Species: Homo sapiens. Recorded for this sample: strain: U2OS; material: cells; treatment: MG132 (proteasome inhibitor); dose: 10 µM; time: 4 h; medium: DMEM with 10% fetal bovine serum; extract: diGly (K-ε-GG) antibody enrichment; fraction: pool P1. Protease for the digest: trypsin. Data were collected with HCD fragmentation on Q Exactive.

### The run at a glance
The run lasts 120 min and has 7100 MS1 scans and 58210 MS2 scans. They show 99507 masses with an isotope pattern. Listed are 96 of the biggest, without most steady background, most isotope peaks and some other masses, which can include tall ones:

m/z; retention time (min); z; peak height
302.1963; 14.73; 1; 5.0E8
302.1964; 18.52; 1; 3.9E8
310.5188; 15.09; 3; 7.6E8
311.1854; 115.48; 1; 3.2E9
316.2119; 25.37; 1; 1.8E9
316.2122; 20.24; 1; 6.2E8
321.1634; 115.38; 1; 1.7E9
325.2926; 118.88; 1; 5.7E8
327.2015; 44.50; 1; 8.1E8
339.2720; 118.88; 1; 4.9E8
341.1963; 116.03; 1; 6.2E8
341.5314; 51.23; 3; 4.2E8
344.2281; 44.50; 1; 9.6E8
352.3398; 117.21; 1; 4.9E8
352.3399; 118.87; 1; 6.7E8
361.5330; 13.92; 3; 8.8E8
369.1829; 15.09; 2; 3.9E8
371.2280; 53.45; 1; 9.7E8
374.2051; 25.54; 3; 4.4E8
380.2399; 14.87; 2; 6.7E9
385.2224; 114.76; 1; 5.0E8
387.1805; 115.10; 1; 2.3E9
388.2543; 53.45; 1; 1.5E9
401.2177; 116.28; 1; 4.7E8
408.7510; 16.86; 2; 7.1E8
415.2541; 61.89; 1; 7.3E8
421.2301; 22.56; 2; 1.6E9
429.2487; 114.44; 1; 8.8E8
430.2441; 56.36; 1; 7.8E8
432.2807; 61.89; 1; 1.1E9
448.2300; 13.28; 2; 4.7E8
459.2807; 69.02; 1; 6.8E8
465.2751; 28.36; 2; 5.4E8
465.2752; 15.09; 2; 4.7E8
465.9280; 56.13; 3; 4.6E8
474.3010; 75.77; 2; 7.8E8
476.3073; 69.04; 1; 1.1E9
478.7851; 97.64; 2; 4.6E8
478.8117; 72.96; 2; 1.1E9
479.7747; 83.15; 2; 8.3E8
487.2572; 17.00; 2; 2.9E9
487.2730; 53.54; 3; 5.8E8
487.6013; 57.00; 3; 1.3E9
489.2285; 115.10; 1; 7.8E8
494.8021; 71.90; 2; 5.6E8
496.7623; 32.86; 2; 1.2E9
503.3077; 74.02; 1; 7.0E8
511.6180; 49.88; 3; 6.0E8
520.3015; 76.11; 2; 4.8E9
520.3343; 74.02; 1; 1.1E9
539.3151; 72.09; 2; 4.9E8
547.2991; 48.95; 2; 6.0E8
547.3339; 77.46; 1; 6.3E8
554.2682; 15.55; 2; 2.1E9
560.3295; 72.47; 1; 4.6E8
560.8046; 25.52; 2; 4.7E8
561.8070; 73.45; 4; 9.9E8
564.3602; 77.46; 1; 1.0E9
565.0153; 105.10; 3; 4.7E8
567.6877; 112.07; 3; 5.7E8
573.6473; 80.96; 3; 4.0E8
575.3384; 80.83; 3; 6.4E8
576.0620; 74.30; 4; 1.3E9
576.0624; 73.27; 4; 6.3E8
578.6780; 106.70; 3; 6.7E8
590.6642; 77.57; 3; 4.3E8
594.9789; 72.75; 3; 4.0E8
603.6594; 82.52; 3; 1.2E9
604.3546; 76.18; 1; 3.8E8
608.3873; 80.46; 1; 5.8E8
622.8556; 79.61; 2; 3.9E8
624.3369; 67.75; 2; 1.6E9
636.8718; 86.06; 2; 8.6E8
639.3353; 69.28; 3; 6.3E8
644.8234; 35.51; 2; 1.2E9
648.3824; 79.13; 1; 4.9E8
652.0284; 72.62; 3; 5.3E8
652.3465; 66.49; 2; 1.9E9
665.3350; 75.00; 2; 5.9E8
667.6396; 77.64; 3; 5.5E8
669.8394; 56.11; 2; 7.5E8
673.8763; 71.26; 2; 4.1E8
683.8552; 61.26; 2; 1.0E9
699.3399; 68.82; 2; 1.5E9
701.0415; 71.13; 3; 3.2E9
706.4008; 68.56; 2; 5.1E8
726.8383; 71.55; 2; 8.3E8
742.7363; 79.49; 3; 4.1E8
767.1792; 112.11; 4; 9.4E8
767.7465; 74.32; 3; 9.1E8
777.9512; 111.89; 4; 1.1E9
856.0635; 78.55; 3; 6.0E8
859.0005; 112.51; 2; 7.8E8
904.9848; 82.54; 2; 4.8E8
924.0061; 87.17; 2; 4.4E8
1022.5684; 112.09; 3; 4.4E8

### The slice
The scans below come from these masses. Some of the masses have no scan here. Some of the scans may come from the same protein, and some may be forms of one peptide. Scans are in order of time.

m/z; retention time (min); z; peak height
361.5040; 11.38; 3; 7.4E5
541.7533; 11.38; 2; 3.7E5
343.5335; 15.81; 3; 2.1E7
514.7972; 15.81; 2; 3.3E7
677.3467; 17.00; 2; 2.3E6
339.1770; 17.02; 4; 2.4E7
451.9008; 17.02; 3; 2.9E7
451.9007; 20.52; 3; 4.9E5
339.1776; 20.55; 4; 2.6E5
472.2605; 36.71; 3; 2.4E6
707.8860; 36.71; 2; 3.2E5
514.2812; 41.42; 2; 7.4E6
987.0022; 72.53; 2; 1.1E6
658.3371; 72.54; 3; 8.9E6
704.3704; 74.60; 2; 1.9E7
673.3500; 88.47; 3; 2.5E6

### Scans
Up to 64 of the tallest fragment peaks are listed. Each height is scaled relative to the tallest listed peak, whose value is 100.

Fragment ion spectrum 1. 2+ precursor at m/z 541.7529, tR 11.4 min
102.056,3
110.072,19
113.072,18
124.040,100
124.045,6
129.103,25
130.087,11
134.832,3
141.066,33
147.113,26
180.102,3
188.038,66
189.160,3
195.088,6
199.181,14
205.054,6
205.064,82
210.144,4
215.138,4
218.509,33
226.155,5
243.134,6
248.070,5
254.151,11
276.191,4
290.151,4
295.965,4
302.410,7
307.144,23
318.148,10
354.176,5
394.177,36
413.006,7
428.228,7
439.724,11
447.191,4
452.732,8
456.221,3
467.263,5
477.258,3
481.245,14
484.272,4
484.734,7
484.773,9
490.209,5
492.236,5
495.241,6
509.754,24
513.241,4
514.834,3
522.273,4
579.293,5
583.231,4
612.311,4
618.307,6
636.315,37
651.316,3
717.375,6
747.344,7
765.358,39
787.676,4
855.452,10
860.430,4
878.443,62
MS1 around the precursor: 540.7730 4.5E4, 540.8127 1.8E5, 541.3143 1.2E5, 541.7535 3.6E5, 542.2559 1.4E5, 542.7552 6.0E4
Candidate peptides:
1. GM(ox)LEK(gg)SC(cam)K: 99%
Source protein: Spectrin alpha chain, non-erythrocytic 1 (SPTAN1, Q13813)
Annotation: 102.056 [Imm-E], 129.103 [y1-H2O], 130.087 [y1-NH3], 141.066 [b2-CH4SO], 147.113 [y1], 205.064 [b2], 254.151 [b3-CH4SO], 290.151 [a3], 307.144 [y2], 318.148 [b3], 394.177 [y3], 439.724 [y6 2+], 447.191 [b4], 481.245 [y7-CH4SO 2+], 490.209 [K(gg)SC(cam) internal], 509.754 [p-CH4SO 2+], 513.241 [y7 2+], 618.307 [y4-H2O], 636.315 [y4], 747.344 [y5-H2O], 765.358 [y5], 860.430 [y6-H2O], 878.443 [y6]

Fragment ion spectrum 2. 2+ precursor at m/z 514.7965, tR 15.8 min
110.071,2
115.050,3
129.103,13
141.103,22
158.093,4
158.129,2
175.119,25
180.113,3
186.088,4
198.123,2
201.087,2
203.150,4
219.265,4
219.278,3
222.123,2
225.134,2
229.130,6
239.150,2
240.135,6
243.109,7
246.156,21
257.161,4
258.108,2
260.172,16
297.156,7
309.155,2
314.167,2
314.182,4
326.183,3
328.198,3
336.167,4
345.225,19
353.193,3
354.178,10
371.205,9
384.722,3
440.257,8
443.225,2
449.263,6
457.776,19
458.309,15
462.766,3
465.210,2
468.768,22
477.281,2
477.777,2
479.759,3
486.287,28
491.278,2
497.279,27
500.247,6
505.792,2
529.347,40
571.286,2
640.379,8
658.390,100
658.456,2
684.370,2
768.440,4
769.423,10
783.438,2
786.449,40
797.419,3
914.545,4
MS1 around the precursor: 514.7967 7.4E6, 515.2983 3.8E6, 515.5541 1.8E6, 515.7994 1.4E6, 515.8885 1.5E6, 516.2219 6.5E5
Candidate peptides:
1. K(gg)QEALVAR: 99%
Source protein: Spectrin alpha chain, non-erythrocytic 1 (SPTAN1, Q13813)
Annotation: 158.093 [y1-NH3], 175.119 [y1], 201.087 [EA internal], 229.130 [y2-NH3], 246.156 [y2], 258.108 [QE internal], 328.198 [y3-NH3], 345.225 [y3], 353.193 [b2-H2O], 354.178 [b2-NH3], 371.205 [b2], 384.722 [y7-H2O 2+], 458.309 [y4], 500.247 [b3], 505.792 [p-H2O 2+], 529.347 [y5], 571.286 [b4], 640.379 [y6-H2O], 658.390 [y6], 684.370 [b5], 768.440 [y7-H2O], 769.423 [y7-NH3], 783.438 [b6], 786.449 [y7]

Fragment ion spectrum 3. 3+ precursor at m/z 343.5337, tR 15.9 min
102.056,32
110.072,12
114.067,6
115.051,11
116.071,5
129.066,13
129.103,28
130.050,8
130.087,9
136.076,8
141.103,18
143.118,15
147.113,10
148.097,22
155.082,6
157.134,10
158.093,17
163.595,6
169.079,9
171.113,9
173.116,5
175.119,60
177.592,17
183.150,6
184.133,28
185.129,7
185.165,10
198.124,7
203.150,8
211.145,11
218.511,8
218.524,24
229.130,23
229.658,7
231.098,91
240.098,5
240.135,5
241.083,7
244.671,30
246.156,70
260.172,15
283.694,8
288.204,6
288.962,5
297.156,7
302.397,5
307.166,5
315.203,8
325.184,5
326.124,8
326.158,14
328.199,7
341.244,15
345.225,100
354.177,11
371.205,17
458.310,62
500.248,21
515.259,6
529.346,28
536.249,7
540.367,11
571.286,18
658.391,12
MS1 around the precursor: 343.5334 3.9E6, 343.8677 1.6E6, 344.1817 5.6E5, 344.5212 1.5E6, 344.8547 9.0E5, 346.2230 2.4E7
The same neutral mass as scan 2, at another charge and at about the same time. Recurring here: that scan's b3, b4, y1, y2, y3, y4, y5 and y6.
Candidate peptides:
1. K(gg)QEALVAR: 99%
Source protein: Spectrin alpha chain, non-erythrocytic 1 (SPTAN1, Q13813)
Annotation: 102.056 [Imm-E], 143.118 [VA-CO internal], 157.134 [AL-CO internal], 158.093 [y1-NH3], 171.113 [VA internal], 173.116 [y3 2+], 175.119 [y1], 177.592 [b2-NH3 2+], 185.129 [AL internal], 229.130 [y2-NH3], 229.658 [y4 2+], 246.156 [y2], 328.199 [y3-NH3], 345.225 [y3], 354.177 [b2-NH3], 371.205 [b2], 458.310 [y4], 500.248 [b3], 529.346 [y5], 571.286 [b4], 658.391 [y6]

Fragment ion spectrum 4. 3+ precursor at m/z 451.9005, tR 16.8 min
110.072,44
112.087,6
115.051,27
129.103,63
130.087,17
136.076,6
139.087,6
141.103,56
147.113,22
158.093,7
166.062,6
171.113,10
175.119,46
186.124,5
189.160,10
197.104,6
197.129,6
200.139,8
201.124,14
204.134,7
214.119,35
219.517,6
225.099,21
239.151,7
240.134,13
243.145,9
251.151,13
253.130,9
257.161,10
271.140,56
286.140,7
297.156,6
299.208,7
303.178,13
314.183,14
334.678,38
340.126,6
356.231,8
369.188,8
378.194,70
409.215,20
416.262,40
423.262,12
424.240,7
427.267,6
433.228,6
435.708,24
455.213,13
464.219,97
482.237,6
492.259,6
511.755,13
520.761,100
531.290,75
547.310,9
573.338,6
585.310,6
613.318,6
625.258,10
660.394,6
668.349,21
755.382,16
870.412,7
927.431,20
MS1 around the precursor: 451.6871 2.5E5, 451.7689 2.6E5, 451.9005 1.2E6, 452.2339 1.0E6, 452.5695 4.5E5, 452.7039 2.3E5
Candidate peptides:
1. AK(gg)LGDSHDLQR: 99%
Source protein: Spectrin alpha chain, non-erythrocytic 1 (SPTAN1, Q13813)
Annotation: 110.072 [Imm-H], 112.087 [Imm-R-NH3], 158.093 [y1-NH3], 171.113 [LG internal], 175.119 [y1], 197.104 [SH-CO internal], 225.099 [SH internal], 286.140 [LGD internal], 297.156 [b2-NH3], 303.178 [y2], 314.183 [b2], 334.678 [y5 2+], 340.126 [DSH internal], 356.231 [K(gg)L internal], 369.188 [y6-H2O 2+], 378.194 [y6 2+], 416.262 [y3], 427.267 [b3], 435.708 [y7 2+], 455.213 [y8-H2O 2+], 464.219 [y8 2+], 511.755 [y9-H2O 2+], 520.761 [y9 2+], 531.290 [y4], 668.349 [y5], 755.382 [y6], 870.412 [y7], 927.431 [y8]

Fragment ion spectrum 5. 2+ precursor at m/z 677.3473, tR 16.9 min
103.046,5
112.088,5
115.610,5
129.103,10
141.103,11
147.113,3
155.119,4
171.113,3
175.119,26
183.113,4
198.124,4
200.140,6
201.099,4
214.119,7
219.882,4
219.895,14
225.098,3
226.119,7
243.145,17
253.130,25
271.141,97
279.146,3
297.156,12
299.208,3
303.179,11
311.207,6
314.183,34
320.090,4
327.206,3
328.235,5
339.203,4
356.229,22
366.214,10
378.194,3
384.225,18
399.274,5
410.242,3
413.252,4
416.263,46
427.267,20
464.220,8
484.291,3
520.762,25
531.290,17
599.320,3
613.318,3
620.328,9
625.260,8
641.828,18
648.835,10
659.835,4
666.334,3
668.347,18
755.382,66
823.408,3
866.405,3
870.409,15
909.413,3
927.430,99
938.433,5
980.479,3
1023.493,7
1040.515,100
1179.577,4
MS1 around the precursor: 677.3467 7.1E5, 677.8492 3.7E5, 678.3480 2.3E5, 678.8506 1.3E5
Same neutral mass as scan 4, in a different charge state and at about the same time. The peaks in common include scan 4's y4, y5, y6, y6 2+, y7, y8, y8 2+ and y9 2+.
Candidate peptides:
1. AK(gg)LGDSHDLQR: 99%
Source protein: Spectrin alpha chain, non-erythrocytic 1 (SPTAN1, Q13813)
Annotation: 112.088 [Imm-R-NH3], 171.113 [LG internal], 175.119 [y1], 225.098 [SH internal], 297.156 [b2-NH3], 303.179 [y2], 314.183 [b2], 328.235 [K(gg)L-CO internal], 356.229 [K(gg)L internal], 378.194 [y6 2+], 399.274 [a3], 410.242 [b3-NH3], 413.252 [K(gg)LG internal], 416.263 [y3], 427.267 [b3], 464.220 [y8 2+], 484.291 [b4], 520.762 [y9 2+], 531.290 [y4], 599.320 [b5], 641.828 [y10 2+], 668.347 [y5], 755.382 [y6], 823.408 [b7], 870.409 [y7], 909.413 [y8-H2O], 927.430 [y8], 938.433 [b8], 1023.493 [y9-NH3], 1040.515 [y9], 1179.577 [b10]

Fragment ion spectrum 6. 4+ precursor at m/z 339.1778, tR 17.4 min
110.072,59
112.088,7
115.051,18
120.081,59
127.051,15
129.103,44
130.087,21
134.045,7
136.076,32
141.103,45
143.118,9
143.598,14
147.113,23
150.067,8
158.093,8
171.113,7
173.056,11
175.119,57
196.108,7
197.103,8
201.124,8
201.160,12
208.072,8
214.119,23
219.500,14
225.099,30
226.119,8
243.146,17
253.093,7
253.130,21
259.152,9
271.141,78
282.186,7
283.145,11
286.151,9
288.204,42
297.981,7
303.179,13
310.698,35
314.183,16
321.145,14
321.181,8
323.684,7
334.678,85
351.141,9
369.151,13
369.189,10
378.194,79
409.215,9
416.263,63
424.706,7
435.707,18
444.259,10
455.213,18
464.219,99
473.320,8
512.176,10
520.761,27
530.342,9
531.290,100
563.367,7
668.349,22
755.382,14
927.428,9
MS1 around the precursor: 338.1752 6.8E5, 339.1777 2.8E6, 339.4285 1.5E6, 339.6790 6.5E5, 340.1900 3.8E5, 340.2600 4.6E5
Same neutral mass as scan 5, in a different charge state and at about the same time. Recurring here: scan 5's y3, y4, y5, y6, y6 2+, y8, y8 2+ and y9 2+.
Candidate peptides:
1. AK(gg)LGDSHDLQR: 99%
Source protein: Spectrin alpha chain, non-erythrocytic 1 (SPTAN1, Q13813)
Annotation: 110.072 [Imm-H], 112.088 [Imm-R-NH3], 143.118 [LG-CO internal], 158.093 [y1-NH3], 171.113 [LG internal], 173.056 [GD internal], 175.119 [y1], 197.103 [SH-CO internal], 225.099 [SH internal], 253.093 [HD internal], 286.151 [y2-NH3], 303.179 [y2], 314.183 [b2], 334.678 [y5 2+], 369.189 [y6-H2O 2+], 378.194 [y6 2+], 416.263 [y3], 435.707 [y7 2+], 455.213 [y8-H2O 2+], 464.219 [y8 2+], 520.761 [y9 2+], 531.290 [y4], 668.349 [y5], 755.382 [y6], 927.428 [y8]

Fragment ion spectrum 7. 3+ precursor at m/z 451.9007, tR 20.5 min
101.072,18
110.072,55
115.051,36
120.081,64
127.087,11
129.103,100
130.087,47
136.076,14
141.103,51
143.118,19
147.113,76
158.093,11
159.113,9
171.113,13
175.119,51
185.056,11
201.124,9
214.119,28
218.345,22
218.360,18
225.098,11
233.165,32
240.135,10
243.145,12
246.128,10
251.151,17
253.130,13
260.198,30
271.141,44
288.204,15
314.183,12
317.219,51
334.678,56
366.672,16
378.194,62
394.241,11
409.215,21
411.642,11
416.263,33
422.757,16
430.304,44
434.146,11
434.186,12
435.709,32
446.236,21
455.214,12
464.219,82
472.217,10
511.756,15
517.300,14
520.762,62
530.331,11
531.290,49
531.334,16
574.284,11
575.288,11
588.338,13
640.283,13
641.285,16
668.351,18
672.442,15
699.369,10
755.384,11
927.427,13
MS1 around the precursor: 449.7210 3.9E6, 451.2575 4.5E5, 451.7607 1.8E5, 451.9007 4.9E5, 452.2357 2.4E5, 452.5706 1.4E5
Same neutral mass as scan 5, in a different charge state, but 4 min later. The peaks in common include scan 5's y3, y4, y5, y6, y6 2+, y8, y8 2+ and y9 2+.
Candidate peptides:
1. AK(gg)LGDSHDLQR: 99%
Source protein: Spectrin alpha chain, non-erythrocytic 1 (SPTAN1, Q13813)
Annotation: 101.072 [Imm-Q], 110.072 [Imm-H], 158.093 [y1-NH3], 175.119 [y1], 314.183 [b2], 334.678 [y5 2+], 378.194 [y6 2+], 416.263 [y3], 435.709 [y7 2+], 455.214 [y8-H2O 2+], 464.219 [y8 2+], 511.756 [y9-H2O 2+], 520.762 [y9 2+], 531.290 [y4], 668.351 [y5], 755.384 [y6], 927.427 [y8]

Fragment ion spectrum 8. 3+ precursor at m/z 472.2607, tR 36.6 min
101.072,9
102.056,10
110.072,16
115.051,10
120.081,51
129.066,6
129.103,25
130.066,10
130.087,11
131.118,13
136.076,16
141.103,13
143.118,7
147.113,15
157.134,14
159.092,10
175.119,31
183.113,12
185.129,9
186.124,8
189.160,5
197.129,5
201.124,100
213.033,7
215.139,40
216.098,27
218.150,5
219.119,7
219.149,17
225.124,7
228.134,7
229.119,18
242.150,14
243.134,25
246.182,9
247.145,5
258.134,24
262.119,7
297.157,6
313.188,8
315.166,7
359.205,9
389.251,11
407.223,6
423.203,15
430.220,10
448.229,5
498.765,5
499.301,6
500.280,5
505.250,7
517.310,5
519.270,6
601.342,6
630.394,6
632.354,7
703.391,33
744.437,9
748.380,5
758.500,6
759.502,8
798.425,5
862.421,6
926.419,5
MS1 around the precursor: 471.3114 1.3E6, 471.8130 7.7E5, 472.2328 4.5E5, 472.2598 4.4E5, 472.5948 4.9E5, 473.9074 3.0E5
Candidate peptides:
1. DLTNVQNLQK(gg)K: 99%
Source protein: Spectrin alpha chain, non-erythrocytic 1 (SPTAN1, Q13813)
Annotation: 101.072 [Imm-Q], 129.103 [y1-H2O], 130.087 [y1-NH3], 147.113 [y1], 201.124 [a2], 229.119 [b2], 297.157 [TNV-H2O internal], 315.166 [TNV internal], 389.251 [y2], 499.301 [y3-H2O], 500.280 [y3-NH3], 517.310 [y3], 630.394 [y4], 744.437 [y5]

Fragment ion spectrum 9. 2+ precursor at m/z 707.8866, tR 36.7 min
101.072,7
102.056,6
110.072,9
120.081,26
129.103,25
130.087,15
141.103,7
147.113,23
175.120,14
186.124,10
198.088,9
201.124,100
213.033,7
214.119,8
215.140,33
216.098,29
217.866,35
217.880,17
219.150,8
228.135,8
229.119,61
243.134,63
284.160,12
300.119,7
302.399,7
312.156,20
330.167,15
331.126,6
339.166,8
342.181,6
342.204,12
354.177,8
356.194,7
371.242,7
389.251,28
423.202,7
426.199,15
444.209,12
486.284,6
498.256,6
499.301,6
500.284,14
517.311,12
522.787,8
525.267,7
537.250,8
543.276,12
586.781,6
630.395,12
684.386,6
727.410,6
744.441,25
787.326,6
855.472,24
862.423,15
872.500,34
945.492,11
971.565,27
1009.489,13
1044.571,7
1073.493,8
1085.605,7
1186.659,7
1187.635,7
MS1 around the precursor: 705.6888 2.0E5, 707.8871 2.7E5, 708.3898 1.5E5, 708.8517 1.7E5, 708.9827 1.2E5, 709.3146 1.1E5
Same neutral mass as scan 8, at another charge and at about the same time. The peaks in common include that scan's b2, y1, y2, y3, y4 and y5.
Candidate peptides:
1. DLTNVQNLQK(gg)K: 99%
Source protein: Spectrin alpha chain, non-erythrocytic 1 (SPTAN1, Q13813)
Annotation: 101.072 [Imm-Q], 129.103 [y1-H2O], 130.087 [y1-NH3], 147.113 [y1], 186.124 [NV-CO internal], 198.088 [TN-H2O internal], 201.124 [a2], 214.119 [NV internal], 215.140 [LT internal], 216.098 [TN internal], 228.135 [VQ internal], 229.119 [b2], 312.156 [b3-H2O], 330.167 [b3], 342.181 [NVQ internal], 356.194 [QNL internal], 371.242 [y2-H2O], 389.251 [y2], 426.199 [b4-H2O], 444.209 [b4], 486.284 [y7 2+], 499.301 [y3-H2O], 500.284 [y3-NH3], 517.311 [y3], 525.267 [b5-H2O], 543.276 [b5], 630.395 [y4], 727.410 [y5-NH3], 744.441 [y5], 855.472 [y6-NH3], 872.500 [y6], 971.565 [y7], 1009.489 [b9-NH3], 1085.605 [y8], 1186.659 [y9]

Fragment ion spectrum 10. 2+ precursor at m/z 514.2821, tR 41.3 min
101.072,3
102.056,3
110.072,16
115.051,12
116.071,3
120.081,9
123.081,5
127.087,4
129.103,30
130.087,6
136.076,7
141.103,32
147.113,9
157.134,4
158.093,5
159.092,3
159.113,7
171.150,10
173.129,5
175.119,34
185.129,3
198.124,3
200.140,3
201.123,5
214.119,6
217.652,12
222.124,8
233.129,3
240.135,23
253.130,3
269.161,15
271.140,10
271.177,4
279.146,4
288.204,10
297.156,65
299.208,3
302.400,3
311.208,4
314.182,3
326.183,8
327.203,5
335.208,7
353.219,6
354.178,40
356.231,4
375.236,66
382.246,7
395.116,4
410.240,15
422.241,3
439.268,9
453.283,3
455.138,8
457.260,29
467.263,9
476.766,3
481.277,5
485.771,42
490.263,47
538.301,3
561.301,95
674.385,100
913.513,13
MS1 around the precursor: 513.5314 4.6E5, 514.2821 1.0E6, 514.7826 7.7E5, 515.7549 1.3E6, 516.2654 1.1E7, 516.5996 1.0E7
Candidate peptides:
1. (pyro)-QK(gg)LADSLR: 99%
Source protein: Spectrin alpha chain, non-erythrocytic 1 (SPTAN1, Q13813)
Annotation: 101.072 [Imm-Q], 157.134 [LA-CO internal], 158.093 [y1-NH3], 173.129 [SL-CO internal], 175.119 [y1], 185.129 [LA internal], 201.123 [SL internal], 271.177 [y2-NH3], 288.204 [y2], 326.183 [a2], 354.178 [b2], 356.231 [K(gg)L internal], 375.236 [y3], 439.268 [a3], 467.263 [b3], 490.263 [y4], 538.301 [b4], 561.301 [y5], 674.385 [y6]

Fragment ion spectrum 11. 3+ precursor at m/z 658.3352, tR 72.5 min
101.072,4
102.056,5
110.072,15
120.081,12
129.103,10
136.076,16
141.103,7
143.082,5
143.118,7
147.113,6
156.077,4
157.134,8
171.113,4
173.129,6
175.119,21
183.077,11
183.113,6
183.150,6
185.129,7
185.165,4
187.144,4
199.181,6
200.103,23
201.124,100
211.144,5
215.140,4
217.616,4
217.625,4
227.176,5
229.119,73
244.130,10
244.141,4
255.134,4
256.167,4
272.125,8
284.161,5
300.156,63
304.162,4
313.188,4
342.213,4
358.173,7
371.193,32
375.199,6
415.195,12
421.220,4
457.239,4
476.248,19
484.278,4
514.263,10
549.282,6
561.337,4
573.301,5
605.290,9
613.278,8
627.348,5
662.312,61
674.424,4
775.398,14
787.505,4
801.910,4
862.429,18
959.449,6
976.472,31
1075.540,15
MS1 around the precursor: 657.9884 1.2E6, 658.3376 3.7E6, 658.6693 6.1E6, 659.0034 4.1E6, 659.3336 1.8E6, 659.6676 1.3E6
Candidate peptides:
1. DLAALGDK(gg)VNSLGETAER: 99%
Source protein: Spectrin alpha chain, non-erythrocytic 1 (SPTAN1, Q13813)
Annotation: 102.056 [Imm-E], 143.082 [AA internal], 143.118 [LG-CO internal], 157.134 [LA-CO internal], 171.113 [LG internal], 175.119 [y1], 185.129 [LA internal], 201.124 [a2], 229.119 [b2], 256.167 [LAA internal], 300.156 [b3], 304.162 [y2], 313.188 [AALG internal], 342.213 [K(gg)V internal], 358.173 [y3-NH3], 371.193 [b4], 375.199 [y3], 415.195 [GDK(gg) internal], 457.239 [DK(gg)V internal], 476.248 [y4], 484.278 [b5], 514.263 [GDK(gg)V internal], 605.290 [y5], 662.312 [y6], 775.398 [y7], 801.910 [y14 2+], 862.429 [y8], 959.449 [y9-NH3], 976.472 [y9], 1075.540 [y10]

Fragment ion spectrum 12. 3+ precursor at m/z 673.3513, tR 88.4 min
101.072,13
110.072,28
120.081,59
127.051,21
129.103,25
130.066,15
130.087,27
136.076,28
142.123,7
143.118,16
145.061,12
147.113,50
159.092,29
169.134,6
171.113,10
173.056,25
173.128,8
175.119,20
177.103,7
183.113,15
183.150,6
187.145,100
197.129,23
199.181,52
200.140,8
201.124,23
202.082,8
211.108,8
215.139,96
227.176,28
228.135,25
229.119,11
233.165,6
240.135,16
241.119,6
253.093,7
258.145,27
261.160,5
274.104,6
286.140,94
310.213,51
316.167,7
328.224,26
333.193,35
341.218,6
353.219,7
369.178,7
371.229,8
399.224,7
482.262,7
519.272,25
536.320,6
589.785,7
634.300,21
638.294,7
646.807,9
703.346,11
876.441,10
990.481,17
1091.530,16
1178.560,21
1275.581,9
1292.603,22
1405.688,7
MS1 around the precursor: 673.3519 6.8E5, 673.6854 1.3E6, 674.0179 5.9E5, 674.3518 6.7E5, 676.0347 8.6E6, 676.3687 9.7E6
Candidate peptides:
1. GDILTLLNSTNK(gg)DWWK: 99%
Source protein: Spectrin alpha chain, non-erythrocytic 1 (SPTAN1, Q13813)
Annotation: 129.103 [y1-H2O], 130.087 [y1-NH3], 145.061 [a2], 147.113 [y1], 159.092 [Imm-W], 173.056 [b2], 258.145 [a3], 286.140 [b3], 310.213 [ILT-H2O internal], 316.167 [y2-NH3], 328.224 [ILT internal], 333.193 [y2], 341.218 [LLN internal], 371.229 [a4], 399.224 [b4], 482.262 [b5-H2O], 519.272 [y3], 589.785 [y8 2+], 634.300 [y4], 638.294 [y9-NH3 2+], 646.807 [y9 2+], 703.346 [y10 2+], 876.441 [y5], 990.481 [y6], 1091.530 [y7], 1178.560 [y8], 1275.581 [y9-NH3], 1292.603 [y9], 1405.688 [y10]

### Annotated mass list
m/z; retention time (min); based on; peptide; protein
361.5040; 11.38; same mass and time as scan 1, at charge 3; GM(ox)LEK(gg)SC(cam)K; SPTAN1
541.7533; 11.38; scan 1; GM(ox)LEK(gg)SC(cam)K; SPTAN1
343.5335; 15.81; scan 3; K(gg)QEALVAR; SPTAN1
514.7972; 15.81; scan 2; K(gg)QEALVAR; SPTAN1
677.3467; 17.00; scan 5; AK(gg)LGDSHDLQR; SPTAN1
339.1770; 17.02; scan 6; AK(gg)LGDSHDLQR; SPTAN1
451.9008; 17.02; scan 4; AK(gg)LGDSHDLQR; SPTAN1
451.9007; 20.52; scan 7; AK(gg)LGDSHDLQR; SPTAN1
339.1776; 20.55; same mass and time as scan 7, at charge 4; AK(gg)LGDSHDLQR; SPTAN1
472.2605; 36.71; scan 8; DLTNVQNLQK(gg)K; SPTAN1
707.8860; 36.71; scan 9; DLTNVQNLQK(gg)K; SPTAN1
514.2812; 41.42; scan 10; (pyro)-QK(gg)LADSLR; SPTAN1
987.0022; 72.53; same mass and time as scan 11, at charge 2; DLAALGDK(gg)VNSLGETAER; SPTAN1
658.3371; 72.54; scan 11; DLAALGDK(gg)VNSLGETAER; SPTAN1
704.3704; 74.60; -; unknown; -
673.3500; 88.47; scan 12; GDILTLLNSTNK(gg)DWWK; SPTAN1

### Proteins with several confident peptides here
- Scans 1, 2, 3, 4, 5, 6, 7, 8, 9, 10, 11 and 12: 7 peptides of Spectrin alpha chain, non-erythrocytic 1 (SPTAN1, Q13813). These scans cover residues 709-719, 758-765, 778-785, 991-1006, 1085-1092, 1281-1298 and 1333-1343 of its 2472 residues.